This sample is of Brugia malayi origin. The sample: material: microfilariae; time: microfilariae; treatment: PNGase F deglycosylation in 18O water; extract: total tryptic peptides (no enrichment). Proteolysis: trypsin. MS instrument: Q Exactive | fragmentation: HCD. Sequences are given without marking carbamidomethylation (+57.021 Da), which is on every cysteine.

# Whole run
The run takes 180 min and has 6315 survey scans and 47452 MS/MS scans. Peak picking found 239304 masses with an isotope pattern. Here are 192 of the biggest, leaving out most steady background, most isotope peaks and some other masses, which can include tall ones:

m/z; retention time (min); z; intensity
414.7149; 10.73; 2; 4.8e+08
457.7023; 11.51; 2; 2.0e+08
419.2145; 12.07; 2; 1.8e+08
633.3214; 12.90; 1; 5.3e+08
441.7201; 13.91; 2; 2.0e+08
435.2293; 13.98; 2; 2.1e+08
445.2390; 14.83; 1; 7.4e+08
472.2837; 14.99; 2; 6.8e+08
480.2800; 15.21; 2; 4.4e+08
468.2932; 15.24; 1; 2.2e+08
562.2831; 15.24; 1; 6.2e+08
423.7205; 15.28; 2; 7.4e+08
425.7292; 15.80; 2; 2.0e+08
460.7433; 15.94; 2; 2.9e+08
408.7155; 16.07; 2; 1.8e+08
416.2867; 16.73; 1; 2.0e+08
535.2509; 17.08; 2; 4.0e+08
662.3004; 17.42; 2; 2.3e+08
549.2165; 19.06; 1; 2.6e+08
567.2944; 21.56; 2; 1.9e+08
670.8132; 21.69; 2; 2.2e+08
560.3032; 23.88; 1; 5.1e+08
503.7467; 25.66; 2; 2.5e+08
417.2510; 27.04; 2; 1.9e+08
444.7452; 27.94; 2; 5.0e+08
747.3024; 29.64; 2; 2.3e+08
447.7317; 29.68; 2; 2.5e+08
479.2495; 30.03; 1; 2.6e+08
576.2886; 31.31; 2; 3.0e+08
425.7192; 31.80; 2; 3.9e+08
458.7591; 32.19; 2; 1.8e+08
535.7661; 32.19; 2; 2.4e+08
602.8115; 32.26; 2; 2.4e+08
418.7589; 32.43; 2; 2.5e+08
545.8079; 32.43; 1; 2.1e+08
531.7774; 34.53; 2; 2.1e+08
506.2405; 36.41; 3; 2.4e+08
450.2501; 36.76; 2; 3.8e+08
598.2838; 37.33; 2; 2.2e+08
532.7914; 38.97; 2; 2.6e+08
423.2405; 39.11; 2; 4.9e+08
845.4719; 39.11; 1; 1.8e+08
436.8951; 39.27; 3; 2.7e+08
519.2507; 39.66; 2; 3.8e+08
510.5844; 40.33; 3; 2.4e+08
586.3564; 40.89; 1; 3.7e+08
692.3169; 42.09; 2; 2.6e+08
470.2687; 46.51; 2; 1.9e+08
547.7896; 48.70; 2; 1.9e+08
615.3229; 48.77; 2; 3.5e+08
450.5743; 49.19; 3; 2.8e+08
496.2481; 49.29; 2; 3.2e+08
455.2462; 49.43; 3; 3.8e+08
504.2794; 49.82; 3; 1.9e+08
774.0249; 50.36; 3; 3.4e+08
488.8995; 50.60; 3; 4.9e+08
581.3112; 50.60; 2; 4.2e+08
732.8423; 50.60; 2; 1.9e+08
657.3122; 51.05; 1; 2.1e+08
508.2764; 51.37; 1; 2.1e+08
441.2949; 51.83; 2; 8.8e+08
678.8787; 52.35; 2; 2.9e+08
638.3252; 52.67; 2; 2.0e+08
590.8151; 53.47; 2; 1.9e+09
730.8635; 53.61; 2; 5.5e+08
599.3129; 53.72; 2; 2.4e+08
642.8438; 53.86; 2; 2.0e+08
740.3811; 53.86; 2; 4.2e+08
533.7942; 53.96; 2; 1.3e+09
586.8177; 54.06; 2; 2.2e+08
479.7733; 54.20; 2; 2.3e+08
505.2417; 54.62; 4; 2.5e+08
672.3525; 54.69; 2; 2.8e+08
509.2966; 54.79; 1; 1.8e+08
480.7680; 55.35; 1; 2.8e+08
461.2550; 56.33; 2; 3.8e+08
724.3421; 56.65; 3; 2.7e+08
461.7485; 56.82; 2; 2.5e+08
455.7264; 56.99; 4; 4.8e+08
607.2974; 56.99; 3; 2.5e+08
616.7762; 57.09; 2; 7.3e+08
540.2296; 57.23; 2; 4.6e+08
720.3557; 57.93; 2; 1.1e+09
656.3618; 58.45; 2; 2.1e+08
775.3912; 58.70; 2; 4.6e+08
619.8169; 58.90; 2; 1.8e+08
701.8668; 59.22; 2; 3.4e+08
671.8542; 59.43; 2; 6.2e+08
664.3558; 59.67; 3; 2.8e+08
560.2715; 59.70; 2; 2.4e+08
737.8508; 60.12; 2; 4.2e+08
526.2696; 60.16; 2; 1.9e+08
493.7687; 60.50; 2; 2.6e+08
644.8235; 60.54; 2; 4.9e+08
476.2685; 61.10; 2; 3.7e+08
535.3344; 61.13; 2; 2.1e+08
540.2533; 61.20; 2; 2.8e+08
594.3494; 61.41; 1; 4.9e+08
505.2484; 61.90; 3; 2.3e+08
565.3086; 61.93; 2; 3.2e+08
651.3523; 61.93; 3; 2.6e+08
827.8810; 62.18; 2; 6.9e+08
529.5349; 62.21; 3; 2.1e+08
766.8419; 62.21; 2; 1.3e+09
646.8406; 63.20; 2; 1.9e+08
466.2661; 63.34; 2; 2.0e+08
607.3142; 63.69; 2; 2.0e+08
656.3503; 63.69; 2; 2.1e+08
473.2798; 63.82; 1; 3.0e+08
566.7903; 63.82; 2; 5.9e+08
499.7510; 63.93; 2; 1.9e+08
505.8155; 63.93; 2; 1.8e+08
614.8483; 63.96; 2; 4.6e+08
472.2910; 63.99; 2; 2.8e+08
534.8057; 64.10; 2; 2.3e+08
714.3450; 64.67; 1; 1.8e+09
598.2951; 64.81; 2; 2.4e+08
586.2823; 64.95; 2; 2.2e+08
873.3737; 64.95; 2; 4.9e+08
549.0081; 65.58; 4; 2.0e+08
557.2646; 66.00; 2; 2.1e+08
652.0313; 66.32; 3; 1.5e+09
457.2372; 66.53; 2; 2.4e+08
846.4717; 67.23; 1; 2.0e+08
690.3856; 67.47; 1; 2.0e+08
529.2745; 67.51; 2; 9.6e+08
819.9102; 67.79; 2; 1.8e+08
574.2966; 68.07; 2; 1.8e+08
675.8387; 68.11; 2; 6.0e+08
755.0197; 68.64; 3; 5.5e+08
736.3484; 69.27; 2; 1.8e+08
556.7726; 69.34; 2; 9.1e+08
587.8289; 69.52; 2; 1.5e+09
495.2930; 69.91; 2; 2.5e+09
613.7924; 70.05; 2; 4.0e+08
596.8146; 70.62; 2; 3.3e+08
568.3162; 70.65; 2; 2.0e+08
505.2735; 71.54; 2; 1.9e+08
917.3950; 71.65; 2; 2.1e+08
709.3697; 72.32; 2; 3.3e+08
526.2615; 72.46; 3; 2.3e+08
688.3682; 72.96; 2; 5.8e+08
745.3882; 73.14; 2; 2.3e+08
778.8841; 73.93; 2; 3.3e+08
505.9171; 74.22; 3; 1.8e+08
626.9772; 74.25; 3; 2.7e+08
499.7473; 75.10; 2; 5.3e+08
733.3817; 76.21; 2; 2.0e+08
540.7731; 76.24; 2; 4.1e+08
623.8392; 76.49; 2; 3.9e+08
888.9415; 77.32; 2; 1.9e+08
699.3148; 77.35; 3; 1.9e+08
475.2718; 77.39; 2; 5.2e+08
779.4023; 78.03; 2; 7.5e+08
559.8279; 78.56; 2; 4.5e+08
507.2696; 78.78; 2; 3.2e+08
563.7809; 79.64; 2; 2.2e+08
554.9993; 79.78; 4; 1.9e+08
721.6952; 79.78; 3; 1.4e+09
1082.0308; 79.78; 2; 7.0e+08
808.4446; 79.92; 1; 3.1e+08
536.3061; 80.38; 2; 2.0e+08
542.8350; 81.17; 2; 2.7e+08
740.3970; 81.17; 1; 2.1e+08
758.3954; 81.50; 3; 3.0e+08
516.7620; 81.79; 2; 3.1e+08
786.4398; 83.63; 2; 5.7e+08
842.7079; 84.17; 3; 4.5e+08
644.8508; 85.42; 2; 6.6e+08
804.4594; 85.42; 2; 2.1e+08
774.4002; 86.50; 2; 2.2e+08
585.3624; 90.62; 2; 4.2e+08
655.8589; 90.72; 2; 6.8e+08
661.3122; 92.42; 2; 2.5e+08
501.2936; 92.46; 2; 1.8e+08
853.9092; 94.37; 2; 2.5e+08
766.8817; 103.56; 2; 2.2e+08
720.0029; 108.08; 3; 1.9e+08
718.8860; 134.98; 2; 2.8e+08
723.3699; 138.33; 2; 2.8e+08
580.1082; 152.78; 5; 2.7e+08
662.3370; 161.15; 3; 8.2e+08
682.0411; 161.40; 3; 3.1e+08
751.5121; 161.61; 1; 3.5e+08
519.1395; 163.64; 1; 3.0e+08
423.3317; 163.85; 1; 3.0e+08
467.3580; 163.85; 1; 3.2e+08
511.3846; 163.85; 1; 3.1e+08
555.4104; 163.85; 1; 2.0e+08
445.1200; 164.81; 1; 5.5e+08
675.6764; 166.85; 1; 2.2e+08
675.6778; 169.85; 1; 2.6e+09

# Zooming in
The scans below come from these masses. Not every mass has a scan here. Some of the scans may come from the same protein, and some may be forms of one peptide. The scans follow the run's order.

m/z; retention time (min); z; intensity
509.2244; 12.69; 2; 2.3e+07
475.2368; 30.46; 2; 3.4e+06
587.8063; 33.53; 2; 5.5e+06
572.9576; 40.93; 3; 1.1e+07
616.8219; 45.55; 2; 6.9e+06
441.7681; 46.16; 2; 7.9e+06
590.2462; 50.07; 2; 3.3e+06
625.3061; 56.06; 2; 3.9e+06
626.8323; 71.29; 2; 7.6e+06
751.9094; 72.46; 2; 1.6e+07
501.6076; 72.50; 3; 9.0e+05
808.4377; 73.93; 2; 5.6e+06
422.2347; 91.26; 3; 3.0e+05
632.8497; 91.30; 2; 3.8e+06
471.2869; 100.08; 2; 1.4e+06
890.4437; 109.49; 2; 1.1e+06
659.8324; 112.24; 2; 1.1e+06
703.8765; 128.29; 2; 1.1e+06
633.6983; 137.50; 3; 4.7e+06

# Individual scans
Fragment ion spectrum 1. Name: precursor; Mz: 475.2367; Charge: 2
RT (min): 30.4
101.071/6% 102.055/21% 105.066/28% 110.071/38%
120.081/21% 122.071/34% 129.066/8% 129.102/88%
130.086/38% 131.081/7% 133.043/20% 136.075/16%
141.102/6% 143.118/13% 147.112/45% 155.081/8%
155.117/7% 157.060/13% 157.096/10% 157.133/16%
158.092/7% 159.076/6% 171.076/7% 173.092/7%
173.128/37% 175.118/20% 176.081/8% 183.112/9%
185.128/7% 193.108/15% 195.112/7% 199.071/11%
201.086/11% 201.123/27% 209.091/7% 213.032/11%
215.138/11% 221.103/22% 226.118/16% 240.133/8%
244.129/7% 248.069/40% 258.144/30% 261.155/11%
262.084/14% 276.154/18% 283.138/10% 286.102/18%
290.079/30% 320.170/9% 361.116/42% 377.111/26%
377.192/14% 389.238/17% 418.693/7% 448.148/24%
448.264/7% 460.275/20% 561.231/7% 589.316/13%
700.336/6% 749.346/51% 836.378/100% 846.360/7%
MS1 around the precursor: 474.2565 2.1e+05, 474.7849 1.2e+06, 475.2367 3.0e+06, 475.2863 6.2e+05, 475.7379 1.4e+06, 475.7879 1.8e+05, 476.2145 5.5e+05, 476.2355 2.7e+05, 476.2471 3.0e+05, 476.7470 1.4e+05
Peak annotations: 836.378 (y7), 129.102 (y1-H2O), 749.346 (y6), 147.112 (y1), 361.116 (int CEA), 130.086 (y1-NH3), 173.128 (a2), 258.144 (y2-H2O), 201.123 (b2), 377.111 (int SCE), 448.148 (int SCEA), 102.055 (Imm-E), 460.275 (y4), 133.043 (Imm-C(cam)), 276.154 (y2), 389.238 (y3), 589.316 (y5), 183.112 (b2-H2O), 418.693 (y7++), 561.231 (b5)
Possible peptides:
1) ISCEALEK, high, 99%
From: BC040823 protein, putative (bma-car-1, A0A0J9Y0W1)

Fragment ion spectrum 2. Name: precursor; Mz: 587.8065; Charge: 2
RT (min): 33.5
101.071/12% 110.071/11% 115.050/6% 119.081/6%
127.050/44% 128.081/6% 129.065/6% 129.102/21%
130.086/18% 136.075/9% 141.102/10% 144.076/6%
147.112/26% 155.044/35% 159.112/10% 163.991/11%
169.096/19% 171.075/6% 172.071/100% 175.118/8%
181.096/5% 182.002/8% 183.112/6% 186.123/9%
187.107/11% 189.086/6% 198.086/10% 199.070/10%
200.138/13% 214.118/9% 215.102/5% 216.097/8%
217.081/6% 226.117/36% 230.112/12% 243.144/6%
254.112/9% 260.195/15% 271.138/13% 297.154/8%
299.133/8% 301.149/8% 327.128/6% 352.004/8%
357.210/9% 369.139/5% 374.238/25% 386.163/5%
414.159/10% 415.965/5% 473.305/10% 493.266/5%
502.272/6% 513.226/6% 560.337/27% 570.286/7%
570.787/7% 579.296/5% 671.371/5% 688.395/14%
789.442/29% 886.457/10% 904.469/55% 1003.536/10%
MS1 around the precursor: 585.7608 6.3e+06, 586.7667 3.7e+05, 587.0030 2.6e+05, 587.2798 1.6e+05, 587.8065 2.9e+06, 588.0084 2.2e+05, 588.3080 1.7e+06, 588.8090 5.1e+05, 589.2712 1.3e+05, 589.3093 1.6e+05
Peak annotations: 172.071 (b2), 904.469 (y8), 155.044 (b2-NH3), 789.442 (y7), 560.337 (y5), 147.112 (y1), 374.238 (y3), 129.102 (y1-H2O), 169.096 (int SV-H2O), 130.086 (y1-NH3), 260.195 (y2), 688.395 (y6), 271.138 (b3), 230.112 (int TQ), 101.071 (Imm-Q), 187.107 (int SV), 1003.536 (y9), 886.457 (y8-H2O), 473.305 (y4), 199.070 (int DT-H2O), 159.112 (int SV-CO), 198.086 (int QS-H2O), 214.118 (int NV), 186.123 (int NV-CO), 254.112 (b3-NH3), 357.210 (y3-NH3), 301.149 (int SVN), 216.097 (int QS), 217.081 (int DT), 189.086 (int DT-CO), 502.272 (y9++), 243.144 (a3), 144.076 (a2), 671.371 (y6-NH3), 493.266 (y9-H2O++), 386.163 (b4), 579.296 (precursor-NH3++), 369.139 (b4-NH3), 215.102 (int VD)
Possible peptides:
1) GNVDTQSVNLK, high, 99%
From: Bm6238 (Bm6238, A0A0K0JMB2)

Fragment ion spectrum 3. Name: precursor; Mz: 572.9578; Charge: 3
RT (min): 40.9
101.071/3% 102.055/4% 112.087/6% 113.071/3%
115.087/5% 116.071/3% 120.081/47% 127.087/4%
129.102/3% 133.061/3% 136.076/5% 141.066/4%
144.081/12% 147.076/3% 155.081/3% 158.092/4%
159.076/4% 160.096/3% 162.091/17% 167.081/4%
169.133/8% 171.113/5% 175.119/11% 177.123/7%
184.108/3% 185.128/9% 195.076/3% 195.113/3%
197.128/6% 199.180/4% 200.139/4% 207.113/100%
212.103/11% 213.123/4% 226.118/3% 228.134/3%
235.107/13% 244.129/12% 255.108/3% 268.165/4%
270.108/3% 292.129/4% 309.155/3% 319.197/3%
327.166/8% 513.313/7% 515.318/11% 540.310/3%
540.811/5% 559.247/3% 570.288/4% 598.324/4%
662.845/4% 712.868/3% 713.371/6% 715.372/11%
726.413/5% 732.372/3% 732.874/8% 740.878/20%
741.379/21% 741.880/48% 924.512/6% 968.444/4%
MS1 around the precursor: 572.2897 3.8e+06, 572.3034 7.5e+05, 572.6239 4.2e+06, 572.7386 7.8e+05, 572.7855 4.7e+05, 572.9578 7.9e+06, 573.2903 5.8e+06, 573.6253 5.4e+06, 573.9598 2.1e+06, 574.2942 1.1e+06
Peak annotations: none
Possible peptides: none found

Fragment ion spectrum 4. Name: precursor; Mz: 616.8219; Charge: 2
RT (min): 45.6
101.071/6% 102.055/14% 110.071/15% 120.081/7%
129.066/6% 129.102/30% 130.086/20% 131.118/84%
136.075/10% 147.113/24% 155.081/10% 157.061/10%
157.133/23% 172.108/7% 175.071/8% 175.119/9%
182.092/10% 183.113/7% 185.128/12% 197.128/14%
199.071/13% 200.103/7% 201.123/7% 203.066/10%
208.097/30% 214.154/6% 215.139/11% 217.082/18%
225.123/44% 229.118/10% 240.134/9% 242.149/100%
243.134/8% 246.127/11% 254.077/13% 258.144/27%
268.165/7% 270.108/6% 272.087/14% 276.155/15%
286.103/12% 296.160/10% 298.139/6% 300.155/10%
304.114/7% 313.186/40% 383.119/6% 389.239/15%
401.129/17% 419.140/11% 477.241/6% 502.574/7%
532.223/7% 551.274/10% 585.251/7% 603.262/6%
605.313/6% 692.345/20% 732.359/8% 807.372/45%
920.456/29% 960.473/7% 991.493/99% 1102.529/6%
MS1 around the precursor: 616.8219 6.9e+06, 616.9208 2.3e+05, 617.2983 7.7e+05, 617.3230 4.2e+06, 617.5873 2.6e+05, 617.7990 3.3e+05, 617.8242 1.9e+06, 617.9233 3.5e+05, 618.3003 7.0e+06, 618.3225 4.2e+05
Peak annotations: 242.149 (b2), 991.493 (y9), 807.372 (y7), 225.123 (b2-NH3), 313.186 (b3), 129.102 (y1-H2O), 920.456 (y8), 258.144 (y2-H2O), 147.113 (y1), 157.133 (int AI-CO), 692.345 (y6), 130.086 (y1-NH3), 217.082 (int SE), 389.239 (y3), 276.155 (y2), 102.055 (Imm-E), 199.071 (int SE-H2O), 185.128 (int AI), 286.103 (int SSE-H2O), 419.140 (int DSSE), 215.139 (int EI-CO), 203.066 (int DS), 229.118 (int ID), 300.155 (int AID), 296.160 (b3-NH3), 157.061 (int SS-H2O), 551.274 (y10-H2O++), 175.071 (int SS), 243.134 (int EI), 304.114 (int SSE), 201.123 (int ID-CO), 200.103 (int QA), 172.108 (int QA-CO), 605.313 (y5), 101.071 (Imm-Q), 214.154 (a2), 1102.529 (y10-NH3)
Possible peptides:
1) LQAIDSSEIEK, high, 99%
From: FACT complex subunit SSRP1 (Bm2524, A0A0K0J6D4)

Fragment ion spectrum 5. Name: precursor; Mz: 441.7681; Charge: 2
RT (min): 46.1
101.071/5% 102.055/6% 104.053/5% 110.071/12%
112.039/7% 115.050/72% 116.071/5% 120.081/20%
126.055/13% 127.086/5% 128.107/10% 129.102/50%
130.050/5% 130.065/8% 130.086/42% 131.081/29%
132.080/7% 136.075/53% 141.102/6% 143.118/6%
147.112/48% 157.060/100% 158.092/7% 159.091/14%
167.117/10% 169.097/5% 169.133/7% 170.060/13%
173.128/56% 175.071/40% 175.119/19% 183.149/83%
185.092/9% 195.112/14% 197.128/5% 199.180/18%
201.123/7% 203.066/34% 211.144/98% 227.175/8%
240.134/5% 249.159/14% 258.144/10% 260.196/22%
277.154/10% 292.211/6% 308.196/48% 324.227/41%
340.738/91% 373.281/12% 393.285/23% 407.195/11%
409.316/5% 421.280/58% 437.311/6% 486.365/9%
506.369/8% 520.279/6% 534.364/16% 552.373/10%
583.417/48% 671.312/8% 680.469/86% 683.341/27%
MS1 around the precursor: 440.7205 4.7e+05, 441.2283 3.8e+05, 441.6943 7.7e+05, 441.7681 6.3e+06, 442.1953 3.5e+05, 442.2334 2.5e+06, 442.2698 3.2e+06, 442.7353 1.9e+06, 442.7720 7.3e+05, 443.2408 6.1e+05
Peak annotations: 340.738 (y6++), 680.469 (y6), 421.280 (int PPII), 129.102 (y1-H2O), 147.112 (y1), 583.417 (y5), 308.196 (int PPI), 130.086 (y1-NH3), 324.227 (int PII), 175.071 (a2), 203.066 (b2), 260.196 (y2), 534.364 (int PPIII), 373.281 (y3), 486.365 (y4), 292.211 (y5++), 437.311 (int PIII)
Possible peptides:
1) SDPPIIIK, fairly high, 95%
From: Bm6238 (Bm6238, A0A0K0JMB2)

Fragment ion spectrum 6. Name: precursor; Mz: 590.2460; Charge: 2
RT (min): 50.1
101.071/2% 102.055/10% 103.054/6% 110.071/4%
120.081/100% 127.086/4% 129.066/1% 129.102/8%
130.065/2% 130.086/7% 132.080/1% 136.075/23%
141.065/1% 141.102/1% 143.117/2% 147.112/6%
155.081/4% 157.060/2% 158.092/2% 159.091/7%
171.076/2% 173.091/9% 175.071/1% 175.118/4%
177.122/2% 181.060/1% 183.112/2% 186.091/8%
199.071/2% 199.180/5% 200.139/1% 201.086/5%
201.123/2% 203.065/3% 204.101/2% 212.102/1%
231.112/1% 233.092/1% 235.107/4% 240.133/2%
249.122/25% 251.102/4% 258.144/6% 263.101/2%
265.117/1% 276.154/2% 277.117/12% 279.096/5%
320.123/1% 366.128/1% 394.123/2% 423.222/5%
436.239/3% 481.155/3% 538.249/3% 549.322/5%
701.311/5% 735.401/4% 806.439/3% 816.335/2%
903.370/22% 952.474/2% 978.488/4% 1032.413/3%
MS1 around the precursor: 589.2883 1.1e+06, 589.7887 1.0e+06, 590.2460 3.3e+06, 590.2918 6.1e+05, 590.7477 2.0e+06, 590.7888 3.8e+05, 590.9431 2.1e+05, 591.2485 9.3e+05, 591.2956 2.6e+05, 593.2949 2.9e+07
Peak annotations: 120.081 (Imm-F), 249.122 (a2), 136.075 (Imm-Y), 903.370 (y7), 277.117 (b2), 102.055 (Imm-E), 129.102 (y1-H2O), 130.086 (y1-NH3), 147.112 (y1), 258.144 (y2-H2O), 279.096 (int DY), 701.311 (y5), 423.222 (y3), 251.102 (int DY-CO), 235.107 (int DF-CO), 203.065 (int SD), 1032.413 (y8), 538.249 (y4), 481.155 (int SDYD), 276.154 (y2), 816.335 (y6), 263.101 (int DF), 394.123 (int DYD), 175.071 (int SD-CO), 366.128 (int SDY)
Possible peptides:
1) FESDYDFEK, high, 99%
From: BC040823 protein, putative (bma-car-1, A0A0J9Y0W1)

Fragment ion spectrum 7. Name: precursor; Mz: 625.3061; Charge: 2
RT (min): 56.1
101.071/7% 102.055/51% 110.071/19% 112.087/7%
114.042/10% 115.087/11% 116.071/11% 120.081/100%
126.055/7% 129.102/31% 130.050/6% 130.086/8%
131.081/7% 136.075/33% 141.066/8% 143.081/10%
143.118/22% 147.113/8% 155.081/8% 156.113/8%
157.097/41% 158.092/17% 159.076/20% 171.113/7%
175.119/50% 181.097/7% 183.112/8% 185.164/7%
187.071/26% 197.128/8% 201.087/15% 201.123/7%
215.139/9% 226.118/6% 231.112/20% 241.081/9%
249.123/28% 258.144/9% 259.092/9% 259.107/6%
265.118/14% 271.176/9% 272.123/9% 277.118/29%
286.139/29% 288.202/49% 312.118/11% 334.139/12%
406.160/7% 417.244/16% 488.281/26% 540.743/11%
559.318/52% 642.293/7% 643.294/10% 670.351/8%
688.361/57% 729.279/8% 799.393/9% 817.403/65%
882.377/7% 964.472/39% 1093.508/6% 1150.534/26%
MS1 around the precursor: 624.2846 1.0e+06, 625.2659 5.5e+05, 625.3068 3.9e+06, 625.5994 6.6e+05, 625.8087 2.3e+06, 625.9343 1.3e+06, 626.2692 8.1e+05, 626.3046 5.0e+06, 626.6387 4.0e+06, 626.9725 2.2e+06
Peak annotations: 120.081 (Imm-F), 817.403 (y7), 688.361 (y6), 559.318 (y5), 102.055 (Imm-E), 175.119 (y1), 288.202 (y2), 157.097 (b2), 964.472 (y8), 129.102 (a2), 277.118 (int EF), 286.139 (b3), 249.123 (int EF-CO), 1150.534 (y10), 187.071 (int GE), 488.281 (y4), 159.076 (int GE-CO), 158.092 (y1-NH3), 417.244 (y3), 201.087 (int EA), 334.139 (int GEF), 115.087 (int AA-CO), 143.081 (int AA), 241.081 (int EE-H2O), 259.092 (int EE), 258.144 (a3), 271.176 (y2-NH3), 272.123 (int EAA), 799.393 (y7-H2O), 670.351 (y6-H2O), 112.087 (Imm-R-NH3), 406.160 (int EFE), 1093.508 (y9), 259.107 (int EF-H2O)
Possible peptides:
1) VGEFEEAAEIR, high, 99%
From: Bm2081 (bma-vgln-1, A0A0I9NA26)

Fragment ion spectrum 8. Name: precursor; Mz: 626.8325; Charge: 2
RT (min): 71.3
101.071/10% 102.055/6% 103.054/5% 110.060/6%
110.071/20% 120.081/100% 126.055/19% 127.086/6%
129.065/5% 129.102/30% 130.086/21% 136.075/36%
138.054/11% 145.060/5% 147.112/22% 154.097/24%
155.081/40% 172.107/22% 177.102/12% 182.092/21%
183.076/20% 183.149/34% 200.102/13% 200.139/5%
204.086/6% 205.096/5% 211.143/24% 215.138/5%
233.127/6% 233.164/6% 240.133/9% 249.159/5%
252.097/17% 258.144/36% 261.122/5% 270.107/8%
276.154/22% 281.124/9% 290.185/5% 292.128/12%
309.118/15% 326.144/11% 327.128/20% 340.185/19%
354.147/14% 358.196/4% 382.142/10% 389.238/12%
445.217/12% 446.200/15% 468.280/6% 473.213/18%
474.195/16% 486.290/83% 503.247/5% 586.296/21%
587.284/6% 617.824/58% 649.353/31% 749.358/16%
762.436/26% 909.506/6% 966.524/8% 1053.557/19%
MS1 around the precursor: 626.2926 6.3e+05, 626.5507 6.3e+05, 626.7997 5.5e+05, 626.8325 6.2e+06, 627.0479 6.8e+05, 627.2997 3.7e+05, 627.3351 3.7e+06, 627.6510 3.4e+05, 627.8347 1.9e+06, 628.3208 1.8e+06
Peak annotations: 120.081 (Imm-F), 486.290 (y4), 617.824 (precursor-H2O++), 136.075 (Imm-Y), 258.144 (y2-H2O), 183.149 (int PL-CO), 649.353 (y5), 129.102 (y1-H2O), 762.436 (y6), 211.143 (int PL), 172.107 (a2), 147.112 (y1), 276.154 (y2), 182.092 (b2-H2O), 130.086 (y1-NH3), 586.296 (b6-H2O), 327.128 (b4-NH3), 183.076 (b2-NH3), 1053.557 (y9), 340.185 (int PLE), 473.213 (b5-H2O), 474.195 (b5-NH3), 749.358 (b7-H2O), 200.102 (b2), 292.128 (int SGF), 177.102 (int GF-CO), 389.238 (y3), 326.144 (b4-H2O), 101.071 (a1), 270.107 (b3-NH3), 966.524 (y8), 468.280 (y4-H2O), 102.055 (Imm-E), 587.284 (b6-NH3), 233.127 (int YP-CO), 909.506 (y7), 261.122 (int YP), 503.247 (int YPLE), 205.096 (int GF), 145.060 (int SG)
Possible peptides:
1) QASGFLYPLEK, high, 99%
From: FACT complex subunit SSRP1 (Bm2524, A0A0K0J6D4)

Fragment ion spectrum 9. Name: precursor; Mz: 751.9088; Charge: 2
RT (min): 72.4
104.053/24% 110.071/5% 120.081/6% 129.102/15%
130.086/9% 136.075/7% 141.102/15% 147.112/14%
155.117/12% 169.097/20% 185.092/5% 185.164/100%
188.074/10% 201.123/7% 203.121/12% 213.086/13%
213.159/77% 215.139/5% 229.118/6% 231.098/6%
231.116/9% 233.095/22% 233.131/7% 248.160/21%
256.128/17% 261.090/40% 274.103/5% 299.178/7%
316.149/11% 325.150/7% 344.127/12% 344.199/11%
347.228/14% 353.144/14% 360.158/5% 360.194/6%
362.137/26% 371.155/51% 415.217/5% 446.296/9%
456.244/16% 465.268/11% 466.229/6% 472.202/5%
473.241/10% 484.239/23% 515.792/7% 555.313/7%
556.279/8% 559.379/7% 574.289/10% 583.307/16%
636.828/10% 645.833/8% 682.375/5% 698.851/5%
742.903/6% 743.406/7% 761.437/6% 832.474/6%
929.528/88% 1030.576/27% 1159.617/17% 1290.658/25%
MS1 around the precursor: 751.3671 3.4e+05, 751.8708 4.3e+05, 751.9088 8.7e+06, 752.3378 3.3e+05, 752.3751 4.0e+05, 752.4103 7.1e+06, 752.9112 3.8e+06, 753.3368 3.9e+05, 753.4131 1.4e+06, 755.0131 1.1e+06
Peak annotations: 185.164 (a2), 929.528 (y9), 213.159 (b2), 371.155 (int PASD), 261.090 (int ME), 1030.576 (y10), 362.137 (int MET), 1290.658 (y12), 104.053 (Imm-M), 484.239 (int PASDL), 233.095 (int ME-CO), 248.160 (y2), 169.097 (int PA), 1159.617 (y11), 256.128 (int PAS), 583.307 (int PASDLV), 141.102 (int PA-CO), 129.102 (y1-H2O), 147.112 (y1), 347.228 (y3), 213.086 (int ET-H2O), 203.121 (int VM-CO), 344.127 (int MET-H2O), 344.199 (b3), 465.268 (y9++), 316.149 (int SDL), 473.241 (b4), 574.289 (b5), 636.828 (y12-H2O++), 231.116 (int VM), 130.086 (y1-NH3), 446.296 (y4), 645.833 (y12++), 556.279 (b5-H2O), 515.792 (y10++), 201.123 (int VT), 743.406 (precursor-H2O++ isotope), 559.379 (y5), 761.437 (y7), 742.903 (precursor-H2O++), 229.118 (int DL), 231.098 (int ET), 832.474 (y8), 360.158 (int VME), 415.217 (int SDLV), 274.103 (int ASD)
Possible peptides:
1) IVMETPASDLVVTK, high, 99%
From: Bm6238 (Bm6238, A0A0K0JMB2)

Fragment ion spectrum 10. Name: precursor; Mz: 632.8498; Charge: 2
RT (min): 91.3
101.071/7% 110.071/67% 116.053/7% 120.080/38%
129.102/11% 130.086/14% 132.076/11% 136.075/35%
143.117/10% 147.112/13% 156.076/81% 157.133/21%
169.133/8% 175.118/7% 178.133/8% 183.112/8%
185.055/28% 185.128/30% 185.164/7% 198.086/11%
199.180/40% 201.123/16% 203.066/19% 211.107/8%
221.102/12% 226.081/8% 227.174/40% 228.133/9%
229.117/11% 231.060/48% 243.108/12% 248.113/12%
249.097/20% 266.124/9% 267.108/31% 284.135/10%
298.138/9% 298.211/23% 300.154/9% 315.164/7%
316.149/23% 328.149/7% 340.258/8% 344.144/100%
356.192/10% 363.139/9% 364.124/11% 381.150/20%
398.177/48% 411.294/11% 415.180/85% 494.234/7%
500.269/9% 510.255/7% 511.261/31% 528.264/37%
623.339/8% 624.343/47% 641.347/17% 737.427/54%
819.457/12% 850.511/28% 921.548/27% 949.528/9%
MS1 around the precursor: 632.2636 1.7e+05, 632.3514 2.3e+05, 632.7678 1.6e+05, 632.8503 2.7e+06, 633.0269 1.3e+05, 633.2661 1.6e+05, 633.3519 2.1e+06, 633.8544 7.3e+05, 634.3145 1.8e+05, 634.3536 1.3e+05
Peak annotations: 344.144 (b3), 415.180 (b4), 156.076 (y1), 110.071 (Imm-H), 737.427 (y6), 231.060 (b2), 398.177 (y3), 624.343 (y5), 199.180 (int II-CO), 227.174 (int II), 528.264 (b5), 511.261 (y4), 267.108 (y2-NH3), 185.128 (int IA), 850.511 (y7), 921.548 (y8), 298.211 (int IAI), 316.149 (a3), 157.133 (int IA-CO), 381.150 (y3-NH3), 203.066 (a2), 641.347 (b6), 201.123 (int DI-CO), 243.108 (int NQ), 229.117 (int DI), 411.294 (int IAII), 356.192 (int INQ), 284.135 (y2), 500.269 (a5), 300.154 (int DIA), 266.124 (y2-H2O), 228.133 (int IN), 340.258 (int IIL), 623.339 (b6-H2O), 494.234 (y4-NH3), 510.255 (b5-H2O), 101.071 (Imm-Q)
Possible peptides:
1) DDIAIILINQH, high, 99%
From: V-type proton ATPase subunit F (bma-vha-9, A0A1I9G267)

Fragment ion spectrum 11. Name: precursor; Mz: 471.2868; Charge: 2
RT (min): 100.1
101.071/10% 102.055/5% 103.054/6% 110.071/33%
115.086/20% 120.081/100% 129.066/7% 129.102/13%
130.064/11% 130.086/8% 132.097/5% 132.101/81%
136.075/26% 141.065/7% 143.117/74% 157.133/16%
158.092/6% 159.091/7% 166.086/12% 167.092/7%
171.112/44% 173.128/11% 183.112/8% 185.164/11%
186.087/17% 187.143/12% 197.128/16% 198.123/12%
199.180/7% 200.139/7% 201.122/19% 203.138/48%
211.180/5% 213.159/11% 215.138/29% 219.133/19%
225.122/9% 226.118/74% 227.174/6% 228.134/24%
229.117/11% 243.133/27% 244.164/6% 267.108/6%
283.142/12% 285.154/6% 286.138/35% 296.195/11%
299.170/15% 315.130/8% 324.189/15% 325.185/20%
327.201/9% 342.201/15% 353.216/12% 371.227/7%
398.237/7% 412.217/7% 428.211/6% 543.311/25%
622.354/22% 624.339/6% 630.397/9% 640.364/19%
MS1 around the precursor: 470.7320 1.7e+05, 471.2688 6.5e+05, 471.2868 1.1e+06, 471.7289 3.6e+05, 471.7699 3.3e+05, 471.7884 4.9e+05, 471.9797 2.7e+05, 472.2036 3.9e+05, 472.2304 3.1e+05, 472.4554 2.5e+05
Peak annotations: none
Possible peptides: no confident match

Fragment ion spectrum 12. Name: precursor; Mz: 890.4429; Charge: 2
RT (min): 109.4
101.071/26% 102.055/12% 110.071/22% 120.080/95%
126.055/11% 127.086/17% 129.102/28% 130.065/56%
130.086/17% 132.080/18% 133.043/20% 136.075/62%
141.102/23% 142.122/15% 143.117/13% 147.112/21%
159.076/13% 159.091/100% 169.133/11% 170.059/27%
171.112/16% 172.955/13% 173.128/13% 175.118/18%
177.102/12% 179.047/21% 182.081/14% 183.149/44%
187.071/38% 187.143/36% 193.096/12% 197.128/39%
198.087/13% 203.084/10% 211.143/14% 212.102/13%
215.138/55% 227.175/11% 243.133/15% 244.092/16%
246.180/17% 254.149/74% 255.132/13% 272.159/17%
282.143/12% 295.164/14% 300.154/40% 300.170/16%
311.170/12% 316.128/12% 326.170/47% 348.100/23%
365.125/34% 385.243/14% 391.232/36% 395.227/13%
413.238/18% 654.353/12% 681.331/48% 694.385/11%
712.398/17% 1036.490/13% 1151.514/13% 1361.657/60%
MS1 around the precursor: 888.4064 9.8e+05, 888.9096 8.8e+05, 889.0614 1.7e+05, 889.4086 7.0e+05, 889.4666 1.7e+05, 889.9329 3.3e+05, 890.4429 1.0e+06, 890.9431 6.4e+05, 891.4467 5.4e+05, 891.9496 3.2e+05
Peak annotations: 120.080 (Imm-F), 254.149 (b3-H2O), 1361.657 (y12), 215.138 (b2), 681.331 (y12++), 326.170 (int PLD), 197.128 (b2-H2O), 187.143 (a2), 129.102 (y1-H2O), 147.112 (y1), 130.086 (y1-NH3), 272.159 (b3), 246.180 (y2), 1036.490 (y9), 1151.514 (y10), 102.055 (Imm-E)
Possible peptides:
1) ITGFPLDMNTLESDVK, fairly high, 90%
From: Bm6238 (Bm6238, A0A0K0JMB2)

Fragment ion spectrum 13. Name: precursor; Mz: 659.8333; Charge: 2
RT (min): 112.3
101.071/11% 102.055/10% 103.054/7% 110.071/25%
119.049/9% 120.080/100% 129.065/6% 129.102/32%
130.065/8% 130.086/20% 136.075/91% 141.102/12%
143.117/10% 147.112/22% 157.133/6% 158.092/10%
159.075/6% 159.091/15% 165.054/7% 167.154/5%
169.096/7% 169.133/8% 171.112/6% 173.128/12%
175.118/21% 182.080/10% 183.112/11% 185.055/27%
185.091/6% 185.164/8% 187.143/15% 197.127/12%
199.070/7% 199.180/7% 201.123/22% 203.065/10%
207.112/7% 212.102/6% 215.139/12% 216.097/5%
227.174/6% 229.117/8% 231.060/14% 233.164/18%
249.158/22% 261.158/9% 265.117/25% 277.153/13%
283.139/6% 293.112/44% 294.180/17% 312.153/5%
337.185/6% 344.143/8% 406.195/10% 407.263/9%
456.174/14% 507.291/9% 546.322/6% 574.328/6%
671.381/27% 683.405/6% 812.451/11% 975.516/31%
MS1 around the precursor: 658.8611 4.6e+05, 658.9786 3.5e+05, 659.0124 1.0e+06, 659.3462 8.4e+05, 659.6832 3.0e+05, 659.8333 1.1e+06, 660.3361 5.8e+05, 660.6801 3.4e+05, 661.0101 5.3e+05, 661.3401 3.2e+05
Peak annotations: 120.080 (Imm-F), 136.075 (Imm-Y), 129.102 (y1-H2O), 975.516 (y7), 147.112 (y1), 130.086 (y1-NH3), 294.180 (y2), 456.174 (int YEY), 231.060 (b2), 277.153 (y2-NH3), 812.451 (y6), 406.195 (int IYE), 102.055 (Imm-E), 203.065 (a2), 407.263 (y3), 344.143 (b3), 683.405 (y5)
Possible peptides:
1) DDIYEYIIFK, high, 99%
From: BC040823 protein, putative (bma-car-1, A0A0J9Y0W1)

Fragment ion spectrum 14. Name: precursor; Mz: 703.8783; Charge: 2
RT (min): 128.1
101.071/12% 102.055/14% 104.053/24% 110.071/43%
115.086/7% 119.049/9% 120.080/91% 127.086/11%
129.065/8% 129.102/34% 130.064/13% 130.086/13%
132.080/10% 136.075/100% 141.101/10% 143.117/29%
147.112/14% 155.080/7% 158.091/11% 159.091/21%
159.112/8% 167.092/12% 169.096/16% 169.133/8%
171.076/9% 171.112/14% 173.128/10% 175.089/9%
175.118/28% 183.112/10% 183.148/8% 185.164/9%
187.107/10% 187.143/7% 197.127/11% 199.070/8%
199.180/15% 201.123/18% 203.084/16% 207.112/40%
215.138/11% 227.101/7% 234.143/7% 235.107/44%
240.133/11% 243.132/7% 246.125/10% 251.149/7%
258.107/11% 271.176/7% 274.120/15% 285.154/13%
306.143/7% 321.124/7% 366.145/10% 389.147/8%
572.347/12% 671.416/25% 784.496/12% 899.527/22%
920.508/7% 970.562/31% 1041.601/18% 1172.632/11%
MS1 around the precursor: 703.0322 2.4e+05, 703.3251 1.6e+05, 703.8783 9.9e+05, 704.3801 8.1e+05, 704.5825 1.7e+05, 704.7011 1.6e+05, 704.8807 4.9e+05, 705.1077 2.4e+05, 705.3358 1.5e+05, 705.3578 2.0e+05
Peak annotations: 136.075 (Imm-Y), 235.107 (b2), 207.112 (a2), 970.562 (y9), 175.118 (y1), 671.416 (y6), 104.053 (Imm-M), 899.527 (y8), 1041.601 (y10), 274.120 (int AMA), 285.154 (int VNA), 784.496 (y7), 572.347 (y5), 258.107 (int AAD), 1172.632 (y11), 158.091 (y1-NH3), 366.145 (b3), 389.147 (int MAAD), 271.176 (y2-NH3)
Possible peptides:
1) YAMAADIVNAVLR, high, 99%
From: Bm6238 (Bm6238, A0A0K0JMB2)

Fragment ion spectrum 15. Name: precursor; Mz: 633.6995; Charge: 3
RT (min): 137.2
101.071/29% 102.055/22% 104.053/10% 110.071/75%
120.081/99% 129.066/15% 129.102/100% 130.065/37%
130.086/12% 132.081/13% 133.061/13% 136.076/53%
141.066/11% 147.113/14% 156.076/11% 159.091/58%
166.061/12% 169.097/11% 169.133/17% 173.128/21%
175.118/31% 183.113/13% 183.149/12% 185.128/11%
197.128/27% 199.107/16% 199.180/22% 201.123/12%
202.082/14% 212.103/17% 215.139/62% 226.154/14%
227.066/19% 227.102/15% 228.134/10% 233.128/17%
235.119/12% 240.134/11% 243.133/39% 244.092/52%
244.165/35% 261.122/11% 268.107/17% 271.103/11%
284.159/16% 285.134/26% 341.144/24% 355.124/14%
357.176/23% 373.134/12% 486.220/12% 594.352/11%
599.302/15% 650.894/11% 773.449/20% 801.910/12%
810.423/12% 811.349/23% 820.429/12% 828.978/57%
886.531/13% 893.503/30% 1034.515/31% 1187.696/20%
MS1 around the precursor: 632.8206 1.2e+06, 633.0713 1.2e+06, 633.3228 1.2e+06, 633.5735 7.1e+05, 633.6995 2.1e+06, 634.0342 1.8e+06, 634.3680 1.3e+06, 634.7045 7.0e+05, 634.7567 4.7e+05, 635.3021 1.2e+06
Peak annotations: 129.102 (y1-H2O), 215.139 (a2), 828.978 (y15++), 243.133 (b2), 244.165 (y2), 893.503 (y16++), 101.071 (Imm-Q), 357.176 (int DQL), 102.055 (Imm-E), 1187.696 (y11), 773.449 (y7), 599.302 (b5), 355.124 (int EDQ-H2O), 226.154 (y2-H2O), 147.113 (y1), 886.531 (y8), 130.086 (y1-NH3), 373.134 (int EDQ), 486.220 (b4), 650.894 (y12++), 594.352 (y11++)
Possible peptides:
1) IEDQLITSLLNSSLKPK, high, 99%
From: Bm6238 (Bm6238, A0A0K0JMB2)

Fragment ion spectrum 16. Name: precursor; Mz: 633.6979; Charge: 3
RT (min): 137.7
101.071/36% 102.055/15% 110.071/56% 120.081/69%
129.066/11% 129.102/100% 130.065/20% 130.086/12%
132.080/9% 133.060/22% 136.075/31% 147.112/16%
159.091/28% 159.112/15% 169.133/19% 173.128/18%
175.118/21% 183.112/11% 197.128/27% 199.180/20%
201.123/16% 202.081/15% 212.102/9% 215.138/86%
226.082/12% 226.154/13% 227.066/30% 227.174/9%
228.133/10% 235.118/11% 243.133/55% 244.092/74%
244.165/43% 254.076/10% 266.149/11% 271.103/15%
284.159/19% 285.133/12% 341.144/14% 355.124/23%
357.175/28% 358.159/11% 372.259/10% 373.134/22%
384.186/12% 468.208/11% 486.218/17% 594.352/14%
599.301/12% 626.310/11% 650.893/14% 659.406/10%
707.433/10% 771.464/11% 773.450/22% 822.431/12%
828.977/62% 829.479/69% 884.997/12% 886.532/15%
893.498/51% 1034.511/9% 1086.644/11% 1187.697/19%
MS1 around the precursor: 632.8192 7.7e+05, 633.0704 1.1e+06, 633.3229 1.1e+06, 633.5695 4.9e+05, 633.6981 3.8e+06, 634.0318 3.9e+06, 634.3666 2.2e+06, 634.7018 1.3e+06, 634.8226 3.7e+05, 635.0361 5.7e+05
The same precursor as scan 15. Recurring here: scan 15's y2, y7, y8, y11, y11++, y12++, y15++ and y16++.
Peak annotations: 129.102 (y1-H2O), 215.138 (a2), 829.479 (y15++ isotope), 828.977 (y15++), 243.133 (b2), 893.498 (y16++), 244.165 (y2), 101.071 (Imm-Q), 357.175 (int DQL), 355.124 (int EDQ-H2O), 373.134 (int EDQ), 773.450 (y7), 1187.697 (y11), 486.218 (b4), 147.112 (y1), 102.055 (Imm-E), 886.532 (y8), 650.893 (y12++), 594.352 (y11++), 226.154 (y2-H2O), 599.301 (b5), 130.086 (y1-NH3), 358.159 (b3), 1086.644 (y10), 771.464 (y14++), 468.208 (b4-H2O), 372.259 (y3), 659.406 (y6), 707.433 (y13++)
Possible peptides:
1) IEDQLITSLLNSSLKPK, high, 99%
From: Bm6238 (Bm6238, A0A0K0JMB2)

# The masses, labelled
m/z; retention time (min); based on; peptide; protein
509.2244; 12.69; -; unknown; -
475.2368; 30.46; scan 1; ISCEALEK; bma-car-1
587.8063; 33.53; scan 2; GNVDTQSVNLK; Bm6238 (A0A0K0JMB2)
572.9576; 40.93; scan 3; unknown; -
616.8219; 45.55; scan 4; LQAIDSSEIEK; FACT complex subunit SSRP1 (A0A0K0J6D4)
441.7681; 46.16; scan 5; SDPPIIIK; Bm6238 (A0A0K0JMB2)
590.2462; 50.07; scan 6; FESDYDFEK; bma-car-1
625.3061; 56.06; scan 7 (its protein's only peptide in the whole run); VGEFEEAAEIR; bma-vgln-1 (rests on one peptide)
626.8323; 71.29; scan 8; QASGFLYPLEK; FACT complex subunit SSRP1 (A0A0K0J6D4)
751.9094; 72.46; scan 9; IVMETPASDLVVTK; Bm6238 (A0A0K0JMB2)
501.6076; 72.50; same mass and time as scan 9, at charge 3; IVMETPASDLVVTK; Bm6238 (A0A0K0JMB2)
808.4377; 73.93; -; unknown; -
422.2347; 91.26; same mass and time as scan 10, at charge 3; DDIAIILINQH; bma-vha-9
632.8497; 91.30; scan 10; DDIAIILINQH; bma-vha-9
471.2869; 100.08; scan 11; unknown; -
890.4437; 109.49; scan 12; ITGFPLDMNTLESDVK; Bm6238 (A0A0K0JMB2)
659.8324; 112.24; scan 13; DDIYEYIIFK; bma-car-1
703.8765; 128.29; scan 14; YAMAADIVNAVLR; Bm6238 (A0A0K0JMB2)
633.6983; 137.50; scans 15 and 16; IEDQLITSLLNSSLKPK; Bm6238 (A0A0K0JMB2)

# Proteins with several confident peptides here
- Scans 1, 6 and 13: 3 peptides of BC040823 protein, putative (bma-car-1, A0A0J9Y0W1). These scans cover residues 59-68, 258-266 and 332-339 of its 428 residues.
- Scans 2, 5, 9, 12, 14, 15 and 16: 6 peptides of Bm6238 (Bm6238, A0A0K0JMB2). These scans cover residues 20-46, 107-114, 347-379 and 407-417 of its 440 residues.
- Scans 4 and 8: 2 peptides of FACT complex subunit SSRP1 (Bm2524, A0A0K0J6D4). These scans cover residues 39-49 and 348-358 of its 685 residues.